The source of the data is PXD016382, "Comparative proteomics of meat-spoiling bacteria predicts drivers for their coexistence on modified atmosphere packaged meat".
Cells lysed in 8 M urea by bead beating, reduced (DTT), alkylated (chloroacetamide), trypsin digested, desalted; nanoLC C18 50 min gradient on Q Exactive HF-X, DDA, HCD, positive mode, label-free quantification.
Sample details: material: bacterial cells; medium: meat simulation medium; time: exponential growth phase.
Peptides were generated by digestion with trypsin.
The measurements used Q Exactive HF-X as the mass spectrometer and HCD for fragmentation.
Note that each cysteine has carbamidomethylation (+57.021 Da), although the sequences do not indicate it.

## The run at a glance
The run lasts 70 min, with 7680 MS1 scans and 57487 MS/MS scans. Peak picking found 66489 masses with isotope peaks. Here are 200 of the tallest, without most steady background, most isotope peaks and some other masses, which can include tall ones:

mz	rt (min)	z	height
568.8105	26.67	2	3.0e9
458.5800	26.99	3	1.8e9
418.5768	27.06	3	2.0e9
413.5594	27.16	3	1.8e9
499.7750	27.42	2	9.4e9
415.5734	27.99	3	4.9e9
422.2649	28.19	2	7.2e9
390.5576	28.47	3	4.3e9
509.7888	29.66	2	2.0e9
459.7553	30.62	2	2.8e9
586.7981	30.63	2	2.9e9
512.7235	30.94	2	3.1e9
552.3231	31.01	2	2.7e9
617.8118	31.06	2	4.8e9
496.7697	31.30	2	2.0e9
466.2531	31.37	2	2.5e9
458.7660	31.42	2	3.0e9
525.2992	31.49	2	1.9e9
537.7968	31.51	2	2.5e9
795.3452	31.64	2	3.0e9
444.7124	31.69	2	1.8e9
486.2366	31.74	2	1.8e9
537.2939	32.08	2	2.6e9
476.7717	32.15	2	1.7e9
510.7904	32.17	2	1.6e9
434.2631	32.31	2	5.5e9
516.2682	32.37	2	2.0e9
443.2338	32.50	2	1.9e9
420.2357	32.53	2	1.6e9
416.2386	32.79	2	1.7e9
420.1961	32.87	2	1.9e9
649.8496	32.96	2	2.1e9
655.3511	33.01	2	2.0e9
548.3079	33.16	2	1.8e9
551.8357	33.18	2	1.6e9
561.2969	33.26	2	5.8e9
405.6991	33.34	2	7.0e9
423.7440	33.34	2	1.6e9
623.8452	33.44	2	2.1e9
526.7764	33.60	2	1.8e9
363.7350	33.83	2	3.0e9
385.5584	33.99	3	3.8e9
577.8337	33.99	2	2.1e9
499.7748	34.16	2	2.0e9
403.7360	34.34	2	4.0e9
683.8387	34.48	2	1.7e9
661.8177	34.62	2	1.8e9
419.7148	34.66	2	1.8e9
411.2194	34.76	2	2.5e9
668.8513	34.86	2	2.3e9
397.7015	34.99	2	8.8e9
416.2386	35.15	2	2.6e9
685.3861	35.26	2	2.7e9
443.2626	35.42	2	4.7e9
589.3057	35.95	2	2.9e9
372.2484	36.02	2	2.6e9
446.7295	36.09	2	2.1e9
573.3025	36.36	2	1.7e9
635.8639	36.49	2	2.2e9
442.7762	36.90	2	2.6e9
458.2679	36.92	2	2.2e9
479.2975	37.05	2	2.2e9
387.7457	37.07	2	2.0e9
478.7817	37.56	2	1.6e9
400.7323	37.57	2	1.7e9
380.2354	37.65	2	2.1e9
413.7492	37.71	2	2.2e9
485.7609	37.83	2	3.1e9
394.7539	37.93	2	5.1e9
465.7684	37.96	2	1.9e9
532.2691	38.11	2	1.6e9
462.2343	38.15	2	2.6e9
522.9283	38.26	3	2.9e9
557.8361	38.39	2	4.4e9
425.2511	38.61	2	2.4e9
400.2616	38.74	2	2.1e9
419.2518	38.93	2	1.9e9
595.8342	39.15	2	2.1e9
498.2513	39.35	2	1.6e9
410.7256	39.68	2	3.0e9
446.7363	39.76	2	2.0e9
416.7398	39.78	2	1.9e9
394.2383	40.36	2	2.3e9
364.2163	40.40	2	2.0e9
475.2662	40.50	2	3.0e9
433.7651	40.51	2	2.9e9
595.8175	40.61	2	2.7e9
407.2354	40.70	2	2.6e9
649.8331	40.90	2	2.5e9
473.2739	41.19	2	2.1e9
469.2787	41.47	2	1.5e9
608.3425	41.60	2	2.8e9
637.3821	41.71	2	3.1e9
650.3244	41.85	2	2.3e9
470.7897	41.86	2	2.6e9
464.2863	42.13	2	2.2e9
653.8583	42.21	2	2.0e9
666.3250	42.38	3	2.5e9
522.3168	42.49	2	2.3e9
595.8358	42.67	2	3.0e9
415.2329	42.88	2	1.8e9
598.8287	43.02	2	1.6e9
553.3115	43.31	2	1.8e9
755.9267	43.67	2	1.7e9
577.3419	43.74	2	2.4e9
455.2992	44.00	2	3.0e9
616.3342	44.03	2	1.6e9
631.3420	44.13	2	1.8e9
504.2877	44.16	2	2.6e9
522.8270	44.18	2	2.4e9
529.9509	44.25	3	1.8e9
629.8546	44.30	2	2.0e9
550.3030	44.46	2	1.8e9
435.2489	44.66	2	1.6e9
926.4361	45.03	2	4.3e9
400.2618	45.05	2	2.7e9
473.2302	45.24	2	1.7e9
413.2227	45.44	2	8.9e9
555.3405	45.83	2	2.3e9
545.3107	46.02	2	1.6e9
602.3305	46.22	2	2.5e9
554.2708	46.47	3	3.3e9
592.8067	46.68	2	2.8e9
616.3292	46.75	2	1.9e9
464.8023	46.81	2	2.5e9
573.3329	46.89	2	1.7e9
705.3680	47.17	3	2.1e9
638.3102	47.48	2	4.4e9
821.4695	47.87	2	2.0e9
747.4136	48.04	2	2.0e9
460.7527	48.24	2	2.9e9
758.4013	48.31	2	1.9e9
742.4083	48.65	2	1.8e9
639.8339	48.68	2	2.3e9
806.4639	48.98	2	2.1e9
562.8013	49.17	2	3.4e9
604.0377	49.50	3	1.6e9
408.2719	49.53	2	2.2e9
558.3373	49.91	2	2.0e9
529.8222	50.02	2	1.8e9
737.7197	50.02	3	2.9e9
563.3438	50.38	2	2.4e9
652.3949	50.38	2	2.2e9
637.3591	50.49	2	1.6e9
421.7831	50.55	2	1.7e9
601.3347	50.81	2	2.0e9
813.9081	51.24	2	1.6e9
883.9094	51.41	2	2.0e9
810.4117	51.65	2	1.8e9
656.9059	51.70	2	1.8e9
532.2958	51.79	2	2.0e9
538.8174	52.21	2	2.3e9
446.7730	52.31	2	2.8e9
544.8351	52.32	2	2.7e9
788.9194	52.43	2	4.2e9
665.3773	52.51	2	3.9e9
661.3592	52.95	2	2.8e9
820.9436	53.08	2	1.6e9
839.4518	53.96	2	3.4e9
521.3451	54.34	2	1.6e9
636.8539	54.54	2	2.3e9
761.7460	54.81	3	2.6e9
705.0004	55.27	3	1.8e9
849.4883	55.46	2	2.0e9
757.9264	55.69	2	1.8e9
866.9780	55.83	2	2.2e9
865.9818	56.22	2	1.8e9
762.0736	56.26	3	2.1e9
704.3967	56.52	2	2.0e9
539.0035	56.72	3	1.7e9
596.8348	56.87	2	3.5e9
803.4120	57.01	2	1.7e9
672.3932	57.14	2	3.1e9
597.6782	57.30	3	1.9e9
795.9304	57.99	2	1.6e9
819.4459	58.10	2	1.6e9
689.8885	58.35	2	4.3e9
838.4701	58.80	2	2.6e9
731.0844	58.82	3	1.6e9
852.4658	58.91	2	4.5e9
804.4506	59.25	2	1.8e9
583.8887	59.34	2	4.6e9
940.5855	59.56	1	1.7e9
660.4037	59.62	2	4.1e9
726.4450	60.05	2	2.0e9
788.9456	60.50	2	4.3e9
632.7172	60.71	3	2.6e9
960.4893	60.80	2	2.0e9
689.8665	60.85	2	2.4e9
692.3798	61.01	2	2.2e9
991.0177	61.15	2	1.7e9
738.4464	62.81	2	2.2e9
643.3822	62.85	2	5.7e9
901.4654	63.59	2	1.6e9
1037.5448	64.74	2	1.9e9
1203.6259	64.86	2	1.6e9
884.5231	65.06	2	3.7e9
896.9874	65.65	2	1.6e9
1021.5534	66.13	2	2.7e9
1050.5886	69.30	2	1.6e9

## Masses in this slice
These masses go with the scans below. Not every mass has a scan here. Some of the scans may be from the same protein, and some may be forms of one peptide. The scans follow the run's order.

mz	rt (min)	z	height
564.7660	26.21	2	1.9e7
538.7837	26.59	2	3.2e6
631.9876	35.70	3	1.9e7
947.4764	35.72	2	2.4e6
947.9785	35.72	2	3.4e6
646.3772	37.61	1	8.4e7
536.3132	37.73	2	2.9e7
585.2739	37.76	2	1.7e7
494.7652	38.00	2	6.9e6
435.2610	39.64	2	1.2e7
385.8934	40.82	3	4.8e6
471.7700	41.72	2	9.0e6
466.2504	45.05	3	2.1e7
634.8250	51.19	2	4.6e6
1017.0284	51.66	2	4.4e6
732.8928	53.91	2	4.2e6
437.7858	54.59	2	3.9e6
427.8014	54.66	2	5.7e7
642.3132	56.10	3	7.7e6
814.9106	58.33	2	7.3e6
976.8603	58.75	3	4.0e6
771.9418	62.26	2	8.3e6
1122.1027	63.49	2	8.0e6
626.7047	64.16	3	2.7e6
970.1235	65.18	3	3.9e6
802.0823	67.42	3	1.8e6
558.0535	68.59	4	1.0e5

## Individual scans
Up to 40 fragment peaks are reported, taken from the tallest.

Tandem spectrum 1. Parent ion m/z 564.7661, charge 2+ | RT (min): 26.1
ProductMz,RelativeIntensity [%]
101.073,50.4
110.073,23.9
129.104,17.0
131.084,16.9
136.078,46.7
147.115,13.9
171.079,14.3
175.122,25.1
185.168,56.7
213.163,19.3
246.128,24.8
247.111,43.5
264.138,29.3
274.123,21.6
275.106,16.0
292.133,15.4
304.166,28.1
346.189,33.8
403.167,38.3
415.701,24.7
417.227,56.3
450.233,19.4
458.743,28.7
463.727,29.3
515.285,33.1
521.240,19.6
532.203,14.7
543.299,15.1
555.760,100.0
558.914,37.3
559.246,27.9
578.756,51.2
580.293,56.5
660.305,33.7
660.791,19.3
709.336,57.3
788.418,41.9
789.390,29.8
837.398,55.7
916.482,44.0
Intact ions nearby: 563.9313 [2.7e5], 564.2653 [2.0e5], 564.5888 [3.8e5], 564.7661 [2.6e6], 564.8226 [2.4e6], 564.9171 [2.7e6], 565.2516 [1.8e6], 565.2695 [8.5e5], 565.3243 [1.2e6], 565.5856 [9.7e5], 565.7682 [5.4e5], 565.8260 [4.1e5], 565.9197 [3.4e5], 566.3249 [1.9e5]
Peaks accounted for: y1 (175.122) | y3 (346.189) | y4 (417.227) | y5 (580.293) | y6 (709.336) | y7 (837.398) | b2 (292.133) | b2-H2O (274.123) | b2-NH3 (275.106) | b3-NH3 (403.167) | a1 (101.073) | a2 (264.138) | precursor-H2O++ (555.760) | Y immonium (136.078)
Ranked matches:
* QYQEYAGNR 99%

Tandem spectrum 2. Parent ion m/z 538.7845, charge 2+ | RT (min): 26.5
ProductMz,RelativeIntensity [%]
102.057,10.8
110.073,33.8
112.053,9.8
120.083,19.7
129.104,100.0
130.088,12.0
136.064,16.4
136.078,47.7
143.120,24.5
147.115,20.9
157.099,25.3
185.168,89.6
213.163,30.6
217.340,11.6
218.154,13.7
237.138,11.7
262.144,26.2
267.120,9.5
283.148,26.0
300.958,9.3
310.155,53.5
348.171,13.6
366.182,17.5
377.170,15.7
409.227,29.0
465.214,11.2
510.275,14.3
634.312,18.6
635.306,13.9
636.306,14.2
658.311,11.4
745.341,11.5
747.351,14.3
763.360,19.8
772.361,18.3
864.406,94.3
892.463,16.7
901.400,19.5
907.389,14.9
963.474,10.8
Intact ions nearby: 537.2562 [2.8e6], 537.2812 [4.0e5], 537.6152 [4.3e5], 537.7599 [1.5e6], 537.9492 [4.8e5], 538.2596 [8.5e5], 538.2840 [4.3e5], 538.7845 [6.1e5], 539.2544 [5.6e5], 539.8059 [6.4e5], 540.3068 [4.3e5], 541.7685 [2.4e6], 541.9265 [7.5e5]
Peaks accounted for: y1 (147.115) | y2 (262.144) | y6 (634.312) | y7 (763.360) | y8 (864.406) | y9 (963.474) | b2 (213.163) | y1-H2O (129.104) | y1-NH3 (130.088) | y7-H2O (745.341) | a2 (185.168) | E immonium (102.057)
Ranked matches:
* IVTETAAEDK 99%

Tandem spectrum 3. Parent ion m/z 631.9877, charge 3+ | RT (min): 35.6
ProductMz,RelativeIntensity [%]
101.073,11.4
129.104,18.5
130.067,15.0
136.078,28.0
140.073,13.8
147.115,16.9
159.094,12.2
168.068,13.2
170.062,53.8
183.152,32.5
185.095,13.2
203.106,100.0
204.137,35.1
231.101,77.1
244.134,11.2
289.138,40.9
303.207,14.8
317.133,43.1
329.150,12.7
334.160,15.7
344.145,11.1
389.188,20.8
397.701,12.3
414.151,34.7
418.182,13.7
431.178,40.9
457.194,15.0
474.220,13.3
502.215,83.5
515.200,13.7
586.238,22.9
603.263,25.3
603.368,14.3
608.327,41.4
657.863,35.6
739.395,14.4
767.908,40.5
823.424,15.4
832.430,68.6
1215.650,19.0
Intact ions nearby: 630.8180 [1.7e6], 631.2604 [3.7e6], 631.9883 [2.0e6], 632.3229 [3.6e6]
Peaks accounted for: y1 (147.115) | y2 (204.137) | y3 (303.207) | y11 (1215.650) | y11++ (608.327) | y12++ (657.863) | y13++ (739.395) | y14++ (767.908) | y15++ (832.430) | b2 (231.101) | y1-H2O (129.104) | y15-H2O++ (823.424) | a2 (203.106) | Y immonium (136.078)
Ranked matches:
* TEEGYVSSENRPELVGK 99%

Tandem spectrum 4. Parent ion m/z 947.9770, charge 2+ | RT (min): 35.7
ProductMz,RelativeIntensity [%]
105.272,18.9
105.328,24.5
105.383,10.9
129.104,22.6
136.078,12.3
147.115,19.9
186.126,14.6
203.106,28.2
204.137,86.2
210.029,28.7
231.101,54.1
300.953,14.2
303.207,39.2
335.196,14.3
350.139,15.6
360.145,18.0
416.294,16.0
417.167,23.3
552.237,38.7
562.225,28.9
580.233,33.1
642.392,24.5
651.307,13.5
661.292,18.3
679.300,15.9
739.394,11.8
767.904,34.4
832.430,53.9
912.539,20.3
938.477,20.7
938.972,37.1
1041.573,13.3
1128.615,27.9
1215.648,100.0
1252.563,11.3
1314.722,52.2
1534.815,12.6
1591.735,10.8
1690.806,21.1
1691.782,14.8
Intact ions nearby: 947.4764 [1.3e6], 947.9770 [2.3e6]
Peaks accounted for: y1 (147.115) | y2 (204.137) | y3 (303.207) | y4 (416.294) | y6 (642.392) | y8 (912.539) | y9 (1041.573) | y10 (1128.615) | y11 (1215.648) | y12 (1314.722) | y13++ (739.394) | y14 (1534.815) | y14++ (767.904) | y15++ (832.430) | b2 (231.101) | b3 (360.145) | b4 (417.167) | b5 (580.233) | b6 (679.300) | b11 (1252.563) | b14 (1591.735) | b15 (1690.806) | y1-H2O (129.104) | y2-H2O (186.126) | b5-H2O (562.225) | b6-H2O (661.292) | a2 (203.106) | a5 (552.237) | a6 (651.307) | precursor-H2O++ (938.477) | precursor-NH3++ (938.972) | EGY internal (350.139) | Y immonium (136.078)
Ranked matches:
* TEEGYVSSENRPELVGK via the M+1 peak 99%

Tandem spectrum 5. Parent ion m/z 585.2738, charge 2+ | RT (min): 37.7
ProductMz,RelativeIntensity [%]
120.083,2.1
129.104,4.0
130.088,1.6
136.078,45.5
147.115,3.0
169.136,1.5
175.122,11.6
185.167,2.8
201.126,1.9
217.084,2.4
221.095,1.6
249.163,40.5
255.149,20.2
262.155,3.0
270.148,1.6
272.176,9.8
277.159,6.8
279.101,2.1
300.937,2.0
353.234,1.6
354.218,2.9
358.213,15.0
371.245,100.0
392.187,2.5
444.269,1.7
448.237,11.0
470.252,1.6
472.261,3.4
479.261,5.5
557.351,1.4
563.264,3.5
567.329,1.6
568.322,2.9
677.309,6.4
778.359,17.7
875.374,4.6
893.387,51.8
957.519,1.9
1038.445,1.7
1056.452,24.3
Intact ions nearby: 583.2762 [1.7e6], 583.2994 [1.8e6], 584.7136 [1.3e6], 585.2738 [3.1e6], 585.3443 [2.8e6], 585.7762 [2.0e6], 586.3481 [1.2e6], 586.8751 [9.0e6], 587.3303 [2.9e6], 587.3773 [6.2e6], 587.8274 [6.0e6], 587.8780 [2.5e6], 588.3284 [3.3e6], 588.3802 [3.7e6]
Peaks accounted for: y1 (175.122) | y2 (262.155) | y3 (448.237) | y4 (563.264) | y5 (677.309) | y6 (778.359) | y7 (893.387) | y8 (1056.452) | b2 (277.159) | b3 (392.187) | y7-H2O (875.374) | y8-H2O (1038.445) | a2 (249.163) | DT internal (217.084) | YD internal (279.101) | Y immonium (136.078)
Ranked matches:
* IYDTNDWSR 99%

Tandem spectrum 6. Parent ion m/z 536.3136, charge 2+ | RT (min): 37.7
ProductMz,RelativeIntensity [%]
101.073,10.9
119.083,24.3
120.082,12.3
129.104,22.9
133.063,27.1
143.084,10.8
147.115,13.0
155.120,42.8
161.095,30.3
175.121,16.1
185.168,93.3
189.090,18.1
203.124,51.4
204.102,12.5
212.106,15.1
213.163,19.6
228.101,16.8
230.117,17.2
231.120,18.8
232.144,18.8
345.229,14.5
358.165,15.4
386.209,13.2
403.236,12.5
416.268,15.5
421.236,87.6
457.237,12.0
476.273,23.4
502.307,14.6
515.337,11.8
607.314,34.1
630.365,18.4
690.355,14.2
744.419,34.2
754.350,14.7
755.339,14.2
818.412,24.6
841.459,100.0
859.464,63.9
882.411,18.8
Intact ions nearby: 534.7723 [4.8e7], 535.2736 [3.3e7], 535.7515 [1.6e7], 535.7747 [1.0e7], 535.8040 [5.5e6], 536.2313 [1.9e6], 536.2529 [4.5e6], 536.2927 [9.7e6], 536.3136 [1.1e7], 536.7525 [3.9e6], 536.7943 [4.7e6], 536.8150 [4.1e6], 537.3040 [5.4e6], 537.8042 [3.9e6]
Peaks accounted for: y1 (147.115) | y3 (403.236) | y4 (502.307) | y7 (859.464) | b2 (213.163) | b4 (457.237) | y1-H2O (129.104) | y3-NH3 (386.209) | y7-H2O (841.459) | a2 (185.168) | IDE internal (358.165) | Q immonium (101.073)
Ranked matches:
* VIDELVQQK 99%
Apparently also in the isolation window: TSGAM[Oxidation]MMLGR/2 at m/z 535.75, with y1 (175.121) | b2 (189.090) | y2 (232.144) | y3 (345.229) | y4 (476.273) | y5 (607.314) | y6 (754.350) | y8 (882.411)

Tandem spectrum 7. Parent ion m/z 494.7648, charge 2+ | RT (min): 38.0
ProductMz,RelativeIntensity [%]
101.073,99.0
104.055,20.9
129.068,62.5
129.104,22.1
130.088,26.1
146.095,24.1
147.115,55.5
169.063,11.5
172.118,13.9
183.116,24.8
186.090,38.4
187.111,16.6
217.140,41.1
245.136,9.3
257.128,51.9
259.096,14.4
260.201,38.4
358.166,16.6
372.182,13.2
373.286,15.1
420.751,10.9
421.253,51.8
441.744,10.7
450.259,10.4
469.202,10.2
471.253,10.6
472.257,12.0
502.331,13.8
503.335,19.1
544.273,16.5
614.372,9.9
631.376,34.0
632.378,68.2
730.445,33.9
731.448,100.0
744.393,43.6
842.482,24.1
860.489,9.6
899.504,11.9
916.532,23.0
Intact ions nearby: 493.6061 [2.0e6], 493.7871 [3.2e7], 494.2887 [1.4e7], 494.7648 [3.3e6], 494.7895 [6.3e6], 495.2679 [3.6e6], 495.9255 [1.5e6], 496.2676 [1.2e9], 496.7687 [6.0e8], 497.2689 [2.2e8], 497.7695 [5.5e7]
Peaks accounted for: y4 (544.273) | y6 (744.393) | b2 (245.136) | a2 (217.140) | M immonium (104.055)
Ranked matches:
* MLSITHMR 90%

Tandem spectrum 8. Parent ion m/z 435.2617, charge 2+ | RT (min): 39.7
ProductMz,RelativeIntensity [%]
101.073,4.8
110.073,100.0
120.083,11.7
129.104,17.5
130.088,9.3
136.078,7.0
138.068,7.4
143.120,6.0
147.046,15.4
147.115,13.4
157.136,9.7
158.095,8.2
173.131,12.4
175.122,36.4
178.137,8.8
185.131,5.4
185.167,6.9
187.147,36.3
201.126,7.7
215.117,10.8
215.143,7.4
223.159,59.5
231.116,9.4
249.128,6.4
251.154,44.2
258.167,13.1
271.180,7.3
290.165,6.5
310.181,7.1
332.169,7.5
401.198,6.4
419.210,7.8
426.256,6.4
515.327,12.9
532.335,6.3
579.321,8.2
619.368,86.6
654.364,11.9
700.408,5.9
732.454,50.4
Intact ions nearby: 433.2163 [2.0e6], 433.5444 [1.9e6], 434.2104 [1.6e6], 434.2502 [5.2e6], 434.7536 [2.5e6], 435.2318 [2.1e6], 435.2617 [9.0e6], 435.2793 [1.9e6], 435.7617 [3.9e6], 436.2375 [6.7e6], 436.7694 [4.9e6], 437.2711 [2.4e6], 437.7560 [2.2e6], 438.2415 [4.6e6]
Peaks accounted for: y1 (175.122) | y4 (532.335) | y5 (619.368) | y6 (732.454) | b2 (251.154) | y1-NH3 (158.095) | y2-NH3 (271.180) | a2 (223.159) | precursor-H2O++ (426.256) | LS-CO internal (173.131) | LS internal (201.126) | LSM internal (332.169) | H immonium (110.073)
Ranked matches:
* HLSMILR 99%

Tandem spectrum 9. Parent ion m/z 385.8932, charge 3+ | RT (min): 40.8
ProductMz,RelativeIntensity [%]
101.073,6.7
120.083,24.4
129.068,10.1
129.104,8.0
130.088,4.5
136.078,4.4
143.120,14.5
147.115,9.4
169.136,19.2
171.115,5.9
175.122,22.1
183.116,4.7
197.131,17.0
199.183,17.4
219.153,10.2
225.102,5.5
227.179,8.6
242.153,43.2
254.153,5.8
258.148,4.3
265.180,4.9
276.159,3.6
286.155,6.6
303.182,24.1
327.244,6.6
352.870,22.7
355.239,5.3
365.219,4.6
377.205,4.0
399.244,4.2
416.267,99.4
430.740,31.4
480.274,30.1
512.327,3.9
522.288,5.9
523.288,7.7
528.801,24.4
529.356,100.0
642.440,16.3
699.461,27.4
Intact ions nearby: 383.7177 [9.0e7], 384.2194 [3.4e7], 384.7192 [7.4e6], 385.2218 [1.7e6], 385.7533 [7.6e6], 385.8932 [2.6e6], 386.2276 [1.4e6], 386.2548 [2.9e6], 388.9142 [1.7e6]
Peaks accounted for: y1 (175.122) | y6++ (365.219) | y7++ (430.740) | y8++ (480.274) | y9++ (528.801) | y9+++ (352.870) | b2 (197.131) | a2 (169.136)
Ranked matches:
* VPVMAMVRPR 99%

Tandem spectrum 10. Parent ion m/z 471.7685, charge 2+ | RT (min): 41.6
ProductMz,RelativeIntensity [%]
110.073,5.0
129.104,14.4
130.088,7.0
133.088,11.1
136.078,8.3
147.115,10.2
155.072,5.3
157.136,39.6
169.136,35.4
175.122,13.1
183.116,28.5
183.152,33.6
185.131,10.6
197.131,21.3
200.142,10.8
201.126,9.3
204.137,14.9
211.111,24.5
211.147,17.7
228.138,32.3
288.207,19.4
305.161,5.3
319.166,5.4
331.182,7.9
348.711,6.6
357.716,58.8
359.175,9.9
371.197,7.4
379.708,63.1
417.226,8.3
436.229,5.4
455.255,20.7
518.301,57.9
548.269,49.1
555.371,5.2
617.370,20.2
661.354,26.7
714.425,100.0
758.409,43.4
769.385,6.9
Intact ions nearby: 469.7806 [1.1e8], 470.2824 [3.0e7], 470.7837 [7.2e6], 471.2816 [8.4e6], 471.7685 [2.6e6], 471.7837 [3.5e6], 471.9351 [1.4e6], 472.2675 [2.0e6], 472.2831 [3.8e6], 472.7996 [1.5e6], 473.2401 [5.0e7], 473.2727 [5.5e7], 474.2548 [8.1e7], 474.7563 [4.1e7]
Peaks accounted for: y1 (175.122) | y3 (417.226) | y4 (548.269) | y5 (661.354) | y5++ (331.182) | y6 (758.409) | y6++ (379.708) | b2 (185.131) | y6-NH3++ (371.197) | a2 (157.136)
Ranked matches:
* ALPLMQNR 99%

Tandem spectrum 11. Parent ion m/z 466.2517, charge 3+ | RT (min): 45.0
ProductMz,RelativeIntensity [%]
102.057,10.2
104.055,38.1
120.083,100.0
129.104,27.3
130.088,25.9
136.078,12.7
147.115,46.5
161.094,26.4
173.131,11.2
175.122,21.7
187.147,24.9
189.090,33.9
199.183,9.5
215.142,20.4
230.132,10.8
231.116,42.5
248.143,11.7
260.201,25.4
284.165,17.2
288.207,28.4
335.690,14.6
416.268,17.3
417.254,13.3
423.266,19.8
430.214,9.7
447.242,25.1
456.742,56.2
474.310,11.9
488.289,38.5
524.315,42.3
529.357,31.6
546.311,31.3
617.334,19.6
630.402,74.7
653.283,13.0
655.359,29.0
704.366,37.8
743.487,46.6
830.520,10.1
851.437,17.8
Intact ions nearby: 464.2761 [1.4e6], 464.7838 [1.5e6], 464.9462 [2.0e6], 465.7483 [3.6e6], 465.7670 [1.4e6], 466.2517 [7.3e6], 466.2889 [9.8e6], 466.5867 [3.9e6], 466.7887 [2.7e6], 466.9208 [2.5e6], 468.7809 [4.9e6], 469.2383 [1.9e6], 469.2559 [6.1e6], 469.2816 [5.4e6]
Peaks accounted for: y1 (175.122) | y2 (288.207) | y3 (417.254) | y4 (488.289) | y5 (617.334) | y6 (704.366) | y7 (851.437) | b4 (447.242) | b5 (546.311) | b4-NH3 (430.214) | E immonium (102.057) | F immonium (120.083)
Ranked matches:
* KGNFVFSEAELR 99%
Apparently also in the isolation window: TSLTIQLR/2 at m/z 466.29, with b2 (189.090) | y3 (416.268) | y4 (529.357) | y5 (630.402) | y6 (743.487) | y7 (830.520)

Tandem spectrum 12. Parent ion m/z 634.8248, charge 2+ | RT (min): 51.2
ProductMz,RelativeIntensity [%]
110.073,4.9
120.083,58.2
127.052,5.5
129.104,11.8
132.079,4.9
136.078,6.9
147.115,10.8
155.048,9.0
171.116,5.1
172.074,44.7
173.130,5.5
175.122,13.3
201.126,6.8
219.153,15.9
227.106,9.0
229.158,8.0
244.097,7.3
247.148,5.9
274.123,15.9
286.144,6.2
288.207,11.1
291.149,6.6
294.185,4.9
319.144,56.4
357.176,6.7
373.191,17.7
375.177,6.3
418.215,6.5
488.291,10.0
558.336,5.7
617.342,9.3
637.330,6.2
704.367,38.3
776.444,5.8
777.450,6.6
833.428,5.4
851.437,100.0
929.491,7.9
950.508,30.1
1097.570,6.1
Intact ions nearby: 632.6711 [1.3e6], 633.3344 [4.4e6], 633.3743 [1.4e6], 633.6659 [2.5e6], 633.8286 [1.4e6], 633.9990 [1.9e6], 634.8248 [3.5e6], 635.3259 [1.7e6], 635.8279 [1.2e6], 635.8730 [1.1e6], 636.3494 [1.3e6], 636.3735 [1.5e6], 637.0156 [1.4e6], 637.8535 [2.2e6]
Against scan 11, the neutral mass is about 128.10 Da lighter. The peaks in common include scan 11's y1, y2, y4, y6 and y7. Shifted by that mass: that scan's b4 to 319.144 (b3 here), b5 to 418.215 (b4 here).
Peaks accounted for: y1 (175.122) | y2 (288.207) | y4 (488.291) | y6 (704.367) | y7 (851.437) | y8 (950.508) | y9 (1097.570) | b2 (172.074) | b3 (319.144) | b4 (418.215) | y7-H2O (833.428) | b2-NH3 (155.048) | a3 (291.149) | FV-CO internal (219.153) | FV internal (247.148) | F immonium (120.083)
Ranked matches:
* GNFVFSEAELR 99%

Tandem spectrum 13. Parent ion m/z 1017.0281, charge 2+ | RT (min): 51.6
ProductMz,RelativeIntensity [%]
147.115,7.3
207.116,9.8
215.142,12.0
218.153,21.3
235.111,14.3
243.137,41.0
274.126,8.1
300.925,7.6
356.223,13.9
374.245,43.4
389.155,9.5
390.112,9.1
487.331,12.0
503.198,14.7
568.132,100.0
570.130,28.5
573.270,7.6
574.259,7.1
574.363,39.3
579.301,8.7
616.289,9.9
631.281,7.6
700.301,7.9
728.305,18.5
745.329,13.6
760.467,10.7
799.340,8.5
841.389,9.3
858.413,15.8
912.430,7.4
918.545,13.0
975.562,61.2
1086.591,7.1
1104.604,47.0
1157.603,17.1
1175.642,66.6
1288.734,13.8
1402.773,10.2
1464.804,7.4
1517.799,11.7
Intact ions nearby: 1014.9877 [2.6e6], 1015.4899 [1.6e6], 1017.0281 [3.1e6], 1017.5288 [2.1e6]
Peaks accounted for: y1 (147.115) | y2 (218.153) | y4 (374.245) | y5 (487.331) | y6 (574.363) | y8 (760.467) | y10 (918.545) | y11 (975.562) | y12 (1104.604) | y13 (1175.642) | y14 (1288.734) | y15 (1402.773) | y16 (1517.799) | b2 (243.137) | b3 (356.223) | b5 (631.281) | b6 (745.329) | b7 (858.413) | y12-H2O (1086.591) | b6-NH3 (728.305) | b7-NH3 (841.389) | b8-NH3 (912.430) | a2 (215.142) | LC internal (274.126) | LCD internal (389.155) | CDN internal (390.112) | LCDN internal (503.198)
Ranked matches:
* IELCDNLAEGGTSVSIGVAK 99%

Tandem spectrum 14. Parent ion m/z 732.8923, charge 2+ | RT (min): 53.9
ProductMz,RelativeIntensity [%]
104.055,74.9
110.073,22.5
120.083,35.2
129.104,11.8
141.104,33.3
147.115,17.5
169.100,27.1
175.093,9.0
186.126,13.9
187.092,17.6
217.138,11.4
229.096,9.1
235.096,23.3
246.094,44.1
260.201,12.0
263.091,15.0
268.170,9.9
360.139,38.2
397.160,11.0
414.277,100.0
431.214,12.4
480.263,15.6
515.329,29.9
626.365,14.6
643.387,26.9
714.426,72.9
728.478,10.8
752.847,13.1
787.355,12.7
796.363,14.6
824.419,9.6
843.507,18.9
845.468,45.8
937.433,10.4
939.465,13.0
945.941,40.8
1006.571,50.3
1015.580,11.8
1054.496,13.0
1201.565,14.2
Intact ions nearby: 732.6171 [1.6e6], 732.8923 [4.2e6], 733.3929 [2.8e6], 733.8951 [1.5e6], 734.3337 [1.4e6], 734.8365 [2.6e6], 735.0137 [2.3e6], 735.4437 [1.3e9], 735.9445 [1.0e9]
Peaks accounted for: y1 (147.115) | y2 (260.201) | y6 (728.478) | y7 (843.507) | y8 (1006.571) | b2 (246.094) | b3 (360.139) | y1-H2O (129.104) | M immonium (104.055)
Ranked matches:
* MNNVYDVQQLLK 99%
Apparently also in the isolation window: MMFDGSSIDGFTR/2 at m/z 732.33, with b2 (263.091) | y4 (480.263) | y9 (939.465) | y10 (1054.496) | y11 (1201.565)

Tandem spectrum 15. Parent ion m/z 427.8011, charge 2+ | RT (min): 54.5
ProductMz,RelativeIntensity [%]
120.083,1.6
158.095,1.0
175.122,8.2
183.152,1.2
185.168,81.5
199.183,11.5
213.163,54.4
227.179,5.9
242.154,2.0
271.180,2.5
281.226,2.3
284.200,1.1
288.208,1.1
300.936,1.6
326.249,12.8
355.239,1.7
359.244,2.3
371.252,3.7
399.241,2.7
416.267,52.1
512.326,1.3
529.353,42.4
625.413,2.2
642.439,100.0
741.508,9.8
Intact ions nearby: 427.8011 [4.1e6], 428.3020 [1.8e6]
Peaks accounted for: y1 (175.122) | y2 (288.208) | y3 (359.244) | y4 (416.267) | y5 (529.353) | y6 (642.439) | y7 (741.508) | b2 (213.163) | b3 (326.249) | y1-NH3 (158.095) | y2-NH3 (271.180) | y4-NH3 (399.241) | y5-NH3 (512.326) | y6-NH3 (625.413) | a2 (185.168) | LL-CO internal (199.183) | LL internal (227.179) | LGA internal (242.154) | LLG internal (284.200) | LLGA internal (355.239)
Ranked matches:
* LVLLGALR 99%

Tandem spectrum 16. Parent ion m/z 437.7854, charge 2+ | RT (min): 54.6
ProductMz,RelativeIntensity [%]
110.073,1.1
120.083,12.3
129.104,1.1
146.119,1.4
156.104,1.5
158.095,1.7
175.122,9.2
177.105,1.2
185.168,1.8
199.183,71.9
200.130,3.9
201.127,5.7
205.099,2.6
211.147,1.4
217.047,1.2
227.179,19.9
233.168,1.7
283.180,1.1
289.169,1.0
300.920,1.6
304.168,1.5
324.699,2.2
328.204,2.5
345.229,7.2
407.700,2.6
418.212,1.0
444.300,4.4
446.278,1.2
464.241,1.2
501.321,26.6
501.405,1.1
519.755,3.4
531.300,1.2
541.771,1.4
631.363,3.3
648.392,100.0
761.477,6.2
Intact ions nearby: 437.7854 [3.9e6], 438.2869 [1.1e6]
Peaks accounted for: y1 (175.122) | y3 (345.229) | y4 (444.300) | y5 (501.321) | y6 (648.392) | y6++ (324.699) | y7 (761.477) | b2 (227.179) | y1-NH3 (158.095) | y3-NH3 (328.204) | y6-NH3 (631.363) | a2 (199.183) | FG-CO internal (177.105) | FG internal (205.099) | FGV internal (304.168) | F immonium (120.083)
Ranked matches:
* LIFGVGLR 99%

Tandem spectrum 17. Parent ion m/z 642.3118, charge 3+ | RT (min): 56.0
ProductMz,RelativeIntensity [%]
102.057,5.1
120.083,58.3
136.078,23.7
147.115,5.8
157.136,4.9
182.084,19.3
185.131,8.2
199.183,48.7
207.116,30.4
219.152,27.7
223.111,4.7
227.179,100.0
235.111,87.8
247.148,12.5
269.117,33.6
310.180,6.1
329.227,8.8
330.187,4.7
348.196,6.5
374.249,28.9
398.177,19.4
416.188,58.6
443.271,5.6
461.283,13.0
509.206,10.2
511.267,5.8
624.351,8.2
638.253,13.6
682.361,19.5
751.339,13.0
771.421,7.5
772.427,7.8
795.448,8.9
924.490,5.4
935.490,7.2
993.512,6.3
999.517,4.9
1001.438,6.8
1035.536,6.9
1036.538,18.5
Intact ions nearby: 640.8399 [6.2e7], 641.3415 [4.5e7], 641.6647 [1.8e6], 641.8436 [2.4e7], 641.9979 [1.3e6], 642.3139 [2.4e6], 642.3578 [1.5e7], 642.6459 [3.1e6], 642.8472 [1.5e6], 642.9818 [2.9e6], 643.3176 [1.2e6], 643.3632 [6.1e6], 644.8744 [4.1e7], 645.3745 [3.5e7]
Peaks accounted for: y1 (147.115) | y4 (509.206) | y5 (638.253) | y6 (751.339) | y8 (1001.438) | b6 (682.361) | b7 (795.448) | b8 (924.490) | b9-H2O (993.512) | E immonium (102.057) | Y immonium (136.078)
Ranked matches:
* RPALEDIESYLESCDK 90%

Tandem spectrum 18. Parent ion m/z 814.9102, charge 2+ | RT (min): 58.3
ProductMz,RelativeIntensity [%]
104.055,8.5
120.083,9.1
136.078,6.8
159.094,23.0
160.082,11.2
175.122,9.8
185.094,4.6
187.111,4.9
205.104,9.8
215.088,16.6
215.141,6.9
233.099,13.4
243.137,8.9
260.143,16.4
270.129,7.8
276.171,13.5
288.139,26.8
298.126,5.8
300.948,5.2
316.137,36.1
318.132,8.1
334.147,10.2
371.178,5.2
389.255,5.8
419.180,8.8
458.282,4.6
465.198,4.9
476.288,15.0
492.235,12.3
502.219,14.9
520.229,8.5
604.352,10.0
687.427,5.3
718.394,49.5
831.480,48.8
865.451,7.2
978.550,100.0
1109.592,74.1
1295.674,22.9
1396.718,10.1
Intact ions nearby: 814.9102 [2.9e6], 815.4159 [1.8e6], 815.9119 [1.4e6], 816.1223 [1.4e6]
Peaks accounted for: y1 (175.122) | y2 (276.171) | y3 (389.255) | y4 (476.288) | y5 (604.352) | y6 (718.394) | y7 (831.480) | y8 (978.550) | y9 (1109.592) | y10 (1295.674) | y11 (1396.718) | b2 (233.099) | b3 (334.147) | b4 (520.229) | y4-H2O (458.282) | b2-H2O (215.088) | b3-H2O (316.137) | b4-H2O (502.219) | a2 (205.104) | a4 (492.235) | IT internal (215.141) | TW-CO internal (260.143) | TW-H2O internal (270.129) | TW internal (288.139) | WM internal (318.132) | TWM internal (419.180) | WMF internal (465.198) | M immonium (104.055) | F immonium (120.083) | W immonium (159.094)
Ranked matches:
* MTTWMFINQSITR 99%

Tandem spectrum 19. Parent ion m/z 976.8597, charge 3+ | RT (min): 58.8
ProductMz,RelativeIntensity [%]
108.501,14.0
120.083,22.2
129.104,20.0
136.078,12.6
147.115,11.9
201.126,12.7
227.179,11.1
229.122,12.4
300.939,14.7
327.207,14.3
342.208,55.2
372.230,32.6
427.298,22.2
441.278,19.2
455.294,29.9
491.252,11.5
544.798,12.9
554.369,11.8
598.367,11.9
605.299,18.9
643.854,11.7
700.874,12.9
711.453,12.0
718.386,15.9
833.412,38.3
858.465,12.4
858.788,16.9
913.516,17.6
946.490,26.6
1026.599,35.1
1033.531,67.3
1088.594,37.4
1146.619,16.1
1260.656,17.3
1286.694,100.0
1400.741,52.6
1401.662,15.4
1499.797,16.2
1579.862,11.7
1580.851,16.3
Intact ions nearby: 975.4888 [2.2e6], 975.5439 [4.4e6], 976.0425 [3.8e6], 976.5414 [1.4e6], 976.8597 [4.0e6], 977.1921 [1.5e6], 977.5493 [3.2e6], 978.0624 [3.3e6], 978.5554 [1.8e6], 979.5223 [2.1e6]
Peaks accounted for: y1 (147.115) | y4 (491.252) | y5 (605.299) | y6 (718.386) | y7 (833.412) | y8 (946.490) | y9 (1033.531) | y10 (1146.619) | y11 (1260.656) | b5 (598.367) | b6 (711.453) | b8 (913.516) | b9 (1026.599) | y1-H2O (129.104) | DIL internal (342.208)
Ranked matches:
* LKQDILSDLPSLNETNLSIDLNSEQK via the M+1 peak 90%
* LKQDILSDLPSLN[Deamidated]ETNLSIDLNSEQK 10%
A deamidated peptide is hard to tell from a heavier isotope of the unmodified one.

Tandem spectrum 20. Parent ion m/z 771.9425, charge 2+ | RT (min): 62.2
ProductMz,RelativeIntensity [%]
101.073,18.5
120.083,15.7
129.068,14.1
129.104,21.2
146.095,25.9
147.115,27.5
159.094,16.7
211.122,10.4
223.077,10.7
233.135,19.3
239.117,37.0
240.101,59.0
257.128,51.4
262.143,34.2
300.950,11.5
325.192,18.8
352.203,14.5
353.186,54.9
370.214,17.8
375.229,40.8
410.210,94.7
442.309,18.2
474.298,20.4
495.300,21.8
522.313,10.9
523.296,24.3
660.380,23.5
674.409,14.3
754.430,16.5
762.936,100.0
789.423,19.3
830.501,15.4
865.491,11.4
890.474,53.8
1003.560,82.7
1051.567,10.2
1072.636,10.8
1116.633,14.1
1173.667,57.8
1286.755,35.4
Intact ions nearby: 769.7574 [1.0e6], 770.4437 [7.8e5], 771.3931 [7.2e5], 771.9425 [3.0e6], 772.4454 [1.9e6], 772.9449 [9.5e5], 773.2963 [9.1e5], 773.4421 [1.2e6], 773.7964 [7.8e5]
Peaks accounted for: y1 (147.115) | y2 (262.143) | y3 (375.229) | y4 (474.298) | y5 (660.380) | y6 (789.423) | y7 (890.474) | y8 (1003.560) | y10 (1173.667) | y11 (1286.755) | b2 (257.128) | b3 (370.214) | y1-H2O (129.104) | b2-H2O (239.117) | b2-NH3 (240.101) | b3-H2O (352.203) | b3-NH3 (353.186) | b4-NH3 (410.210) | b5-H2O (522.313) | b5-NH3 (523.296) | b8-H2O (865.491) | b9-H2O (1051.567) | a1 (101.073) | precursor-H2O++ (762.936) | W immonium (159.094)
Ranked matches:
* QQLGILTEWVLDK 99%

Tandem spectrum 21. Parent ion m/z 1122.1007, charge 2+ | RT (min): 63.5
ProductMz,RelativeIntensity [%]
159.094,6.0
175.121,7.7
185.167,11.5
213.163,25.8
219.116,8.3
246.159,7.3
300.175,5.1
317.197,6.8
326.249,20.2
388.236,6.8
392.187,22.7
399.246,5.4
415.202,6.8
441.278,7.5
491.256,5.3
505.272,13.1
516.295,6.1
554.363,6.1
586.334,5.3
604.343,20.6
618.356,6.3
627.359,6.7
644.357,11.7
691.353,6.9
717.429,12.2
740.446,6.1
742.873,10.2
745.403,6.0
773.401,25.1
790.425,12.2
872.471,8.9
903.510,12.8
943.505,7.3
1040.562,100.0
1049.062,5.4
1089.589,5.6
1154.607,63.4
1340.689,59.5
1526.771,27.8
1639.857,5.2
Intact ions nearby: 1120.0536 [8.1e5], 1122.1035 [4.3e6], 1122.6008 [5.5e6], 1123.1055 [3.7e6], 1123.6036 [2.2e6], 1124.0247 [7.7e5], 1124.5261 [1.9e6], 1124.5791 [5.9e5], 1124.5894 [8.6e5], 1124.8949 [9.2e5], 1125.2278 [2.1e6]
Peaks accounted for: y1 (175.121) | y2 (246.159) | y3 (317.197) | y4 (388.236) | y5 (516.295) | y6 (644.357) | y7 (773.401) | y8 (872.471) | y9 (943.505) | y10 (1040.562) | y11 (1154.607) | y12 (1340.689) | y13 (1526.771) | y14 (1639.857) | b2 (213.163) | b3 (326.249) | b5 (604.343) | b6 (717.429) | b7 (903.510) | b8 (1089.589) | b5-H2O (586.334) | a2 (185.167) | LW internal (300.175) | LYD internal (392.187) | DLW internal (415.202) | ILYD internal (505.272) | W immonium (159.094)
Ranked matches:
* VILYDLWWNPAVEQQAAAR 99%

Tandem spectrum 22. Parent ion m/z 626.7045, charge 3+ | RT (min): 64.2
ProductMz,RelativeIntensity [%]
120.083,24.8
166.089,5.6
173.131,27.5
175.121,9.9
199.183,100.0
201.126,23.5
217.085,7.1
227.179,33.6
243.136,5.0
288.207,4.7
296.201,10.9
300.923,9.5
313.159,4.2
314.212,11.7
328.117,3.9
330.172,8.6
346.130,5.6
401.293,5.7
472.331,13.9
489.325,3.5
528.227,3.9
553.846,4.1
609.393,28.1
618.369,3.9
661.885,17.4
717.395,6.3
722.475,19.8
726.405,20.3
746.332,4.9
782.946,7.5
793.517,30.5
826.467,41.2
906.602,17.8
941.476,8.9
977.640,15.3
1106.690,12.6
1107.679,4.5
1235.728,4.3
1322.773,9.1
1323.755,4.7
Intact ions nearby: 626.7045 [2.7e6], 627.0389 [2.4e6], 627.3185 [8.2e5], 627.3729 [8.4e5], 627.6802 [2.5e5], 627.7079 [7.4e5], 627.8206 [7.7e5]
Peaks accounted for: y1 (175.121) | y2 (288.207) | y3 (401.293) | y4 (472.331) | y5 (609.393) | y6 (722.475) | y7 (793.517) | y8 (906.602) | y9 (977.640) | y9++ (489.325) | y10 (1106.690) | y10++ (553.846) | y11 (1235.728) | y11++ (618.369) | y12 (1322.773) | y12++ (661.885) | y13++ (726.405) | y14++ (782.946) | y15++ (826.467) | b2 (227.179) | b3 (314.212) | y13-H2O++ (717.395) | b3-H2O (296.201) | a2 (199.183) | IS-CO internal (173.131) | IS internal (201.126) | ES internal (217.085) | LE internal (243.136) | ESE-H2O internal (328.117) | SLE internal (330.172) | ESE internal (346.130)
Ranked matches:
* LISLESEEALALHALLR 99%

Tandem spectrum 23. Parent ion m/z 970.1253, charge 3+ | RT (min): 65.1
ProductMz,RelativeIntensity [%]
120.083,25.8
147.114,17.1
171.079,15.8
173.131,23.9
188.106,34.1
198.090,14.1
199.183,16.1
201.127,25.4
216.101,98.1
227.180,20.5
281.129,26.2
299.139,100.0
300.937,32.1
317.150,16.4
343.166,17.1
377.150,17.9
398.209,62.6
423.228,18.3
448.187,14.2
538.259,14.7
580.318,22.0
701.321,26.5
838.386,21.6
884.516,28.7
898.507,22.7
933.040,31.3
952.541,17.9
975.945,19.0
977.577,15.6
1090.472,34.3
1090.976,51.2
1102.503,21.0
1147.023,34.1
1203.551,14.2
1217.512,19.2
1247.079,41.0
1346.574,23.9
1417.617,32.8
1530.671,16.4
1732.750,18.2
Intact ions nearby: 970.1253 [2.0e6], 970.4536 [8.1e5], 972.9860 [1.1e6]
Peaks accounted for: y1 (147.114) | y3 (423.228) | y4 (538.259) | y5 (701.321) | y6 (838.386) | y8 (1102.503) | y9 (1217.512) | y10 (1346.574) | y11 (1417.617) | y12 (1530.671) | y14 (1732.750) | y16++ (975.945) | y18++ (1090.472) | y19++ (1147.023) | y20++ (1203.551) | y21++ (1247.079) | b2 (216.101) | b3 (317.150) | b2-H2O (198.090) | b3-H2O (299.139) | b4-H2O (398.209) | a2 (188.106) | TV-CO internal (173.131) | LI-CO internal (199.183) | TV internal (201.127) | LI internal (227.180) | IND internal (343.166) | NDF internal (377.150) | NDFA internal (448.187) | F immonium (120.083) | y18++ M+1 (1090.976)
Ranked matches:
* NTTVSLINDFASDLAEDTYHYDFEK 99%

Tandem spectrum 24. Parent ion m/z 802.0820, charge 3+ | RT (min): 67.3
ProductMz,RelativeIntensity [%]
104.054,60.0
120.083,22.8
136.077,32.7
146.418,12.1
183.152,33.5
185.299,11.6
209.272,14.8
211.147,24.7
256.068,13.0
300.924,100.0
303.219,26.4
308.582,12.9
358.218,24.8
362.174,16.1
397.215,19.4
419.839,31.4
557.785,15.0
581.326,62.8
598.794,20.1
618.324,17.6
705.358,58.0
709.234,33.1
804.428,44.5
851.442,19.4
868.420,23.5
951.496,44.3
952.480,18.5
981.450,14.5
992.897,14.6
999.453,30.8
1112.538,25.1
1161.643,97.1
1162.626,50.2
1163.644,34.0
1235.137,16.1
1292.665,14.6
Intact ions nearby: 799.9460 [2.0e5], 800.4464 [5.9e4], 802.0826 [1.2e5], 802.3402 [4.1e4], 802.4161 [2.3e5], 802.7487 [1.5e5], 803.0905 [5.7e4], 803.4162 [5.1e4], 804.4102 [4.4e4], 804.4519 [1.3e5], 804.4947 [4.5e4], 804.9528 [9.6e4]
Peaks accounted for: y2 (303.219) | y5 (618.324) | y7 (804.428) | y8 (951.496) | y10 (1161.643) | y10++ (581.326) | y11 (1292.665) | b3 (362.174) | b6 (705.358) | b7 (868.420) | b8 (999.453) | b9 (1112.538) | b8-H2O (981.450) | PL-CO internal (183.152) | PL internal (211.147) | PLF internal (358.218) | M immonium (104.054) | F immonium (120.083) | Y immonium (136.077)
Ranked matches:
* TPYELTYMLMPLFVSEADRK 99%

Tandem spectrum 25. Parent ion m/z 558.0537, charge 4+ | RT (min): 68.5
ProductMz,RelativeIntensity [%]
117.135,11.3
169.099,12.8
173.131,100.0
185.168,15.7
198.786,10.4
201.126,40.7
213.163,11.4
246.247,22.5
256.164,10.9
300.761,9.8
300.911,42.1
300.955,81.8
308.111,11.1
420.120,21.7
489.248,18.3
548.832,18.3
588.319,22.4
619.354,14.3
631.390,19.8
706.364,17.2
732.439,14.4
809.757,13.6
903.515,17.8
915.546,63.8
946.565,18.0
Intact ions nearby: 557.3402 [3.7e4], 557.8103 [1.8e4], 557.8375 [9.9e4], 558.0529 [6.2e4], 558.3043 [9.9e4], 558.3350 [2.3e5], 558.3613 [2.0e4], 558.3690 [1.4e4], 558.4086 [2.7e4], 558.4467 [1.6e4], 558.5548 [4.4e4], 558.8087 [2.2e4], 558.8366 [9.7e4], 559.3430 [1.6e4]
Peaks accounted for: none
Ranked matches: none found

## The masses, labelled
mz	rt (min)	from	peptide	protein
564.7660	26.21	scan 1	QYQEYAGNR	cutC
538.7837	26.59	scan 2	IVTETAAEDK	Putative SNF2 family N-terminal domain protein (A0A2X0QGL6)
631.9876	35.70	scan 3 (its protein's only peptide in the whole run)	TEEGYVSSENRPELVGK	Putative membrane bound hydrolase (A0A2X0RMQ0) (rests on one peptide)
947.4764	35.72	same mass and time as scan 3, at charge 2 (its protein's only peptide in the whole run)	TEEGYVSSENRPELVGK	Putative membrane bound hydrolase (A0A2X0RMQ0) (rests on one peptide)
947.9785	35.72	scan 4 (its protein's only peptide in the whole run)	TEEGYVSSENRPELVGK via the M+1 peak	Putative membrane bound hydrolase (A0A2X0RMQ0) (rests on one peptide)
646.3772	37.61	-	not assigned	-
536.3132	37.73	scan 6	VIDELVQQK	Putative SNF2 family N-terminal domain protein (A0A2X0QGL6)
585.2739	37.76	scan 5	IYDTNDWSR	Putative SNF2 family N-terminal domain protein (A0A2X0QGL6)
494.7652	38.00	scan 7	MLSITHMR	Putative SNF2 family N-terminal domain protein (A0A2X0QGL6)
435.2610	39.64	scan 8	HLSMILR	tagG
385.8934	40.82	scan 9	VPVMAMVRPR	cutC
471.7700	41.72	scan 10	ALPLMQNR	Putative SNF2 family N-terminal domain protein (A0A2X0QGL6)
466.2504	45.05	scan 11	KGNFVFSEAELR	cutC
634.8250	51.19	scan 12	GNFVFSEAELR	cutC
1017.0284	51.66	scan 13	IELCDNLAEGGTSVSIGVAK	cutC
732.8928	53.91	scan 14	MNNVYDVQQLLK	yqgQ
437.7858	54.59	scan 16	LIFGVGLR	tagG
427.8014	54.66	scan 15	LVLLGALR	yqgQ
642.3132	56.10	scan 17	RPALEDIESYLESCDK	Phage protein (A0A1D2LQH7)
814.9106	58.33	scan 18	MTTWMFINQSITR	tagG
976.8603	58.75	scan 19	LKQDILSDLPSLNETNLSIDLNSEQK via the M+1 peak	Putative SNF2 family N-terminal domain protein (A0A2X0QGL6)
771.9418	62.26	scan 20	QQLGILTEWVLDK	DUF402 family protein (A0A1D2KWV4)
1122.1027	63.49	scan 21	VILYDLWWNPAVEQQAAAR	Putative SNF2 family N-terminal domain protein (A0A2X0QGL6)
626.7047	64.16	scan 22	LISLESEEALALHALLR	Putative SNF2 family N-terminal domain protein (A0A2X0QGL6)
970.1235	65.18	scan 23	NTTVSLINDFASDLAEDTYHYDFEK	Putative SNF2 family N-terminal domain protein (A0A2X0QGL6)
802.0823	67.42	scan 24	TPYELTYMLMPLFVSEADRK	Putative SNF2 family N-terminal domain protein (A0A2X0QGL6)
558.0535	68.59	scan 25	not assigned	-

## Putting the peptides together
- Scans 1, 9, 11, 12 and 13: 5 peptides of PF03932 family protein CutC (cutC, A0A1D2LQ14). These scans cover residues 24-43, 54-75 and 167-175 of its 207 residues.
- Scans 2, 5, 6, 7, 10, 19, 21, 22, 23 and 24: 10 peptides of Putative SNF2 family N-terminal domain protein (BTBSAS_190028, A0A2X0QGL6). These scans cover residues 1-8, 62-70, 78-102, 106-125, 193-201, 509-525, 546-553, 791-816, 877-886 and 958-976 of its 1041 residues.
- Scans 8, 16 and 18: 3 peptides of Transport permease protein (tagG, A0A2X0R2S0). These scans cover residues 14-20, 53-60 and 79-91 of its 268 residues.
- Scans 14 and 15: 2 peptides of DUF910 domain-containing protein (yqgQ, A0A1D2KQ53). These scans cover residues 1-12 and 53-60 of its 73 residues.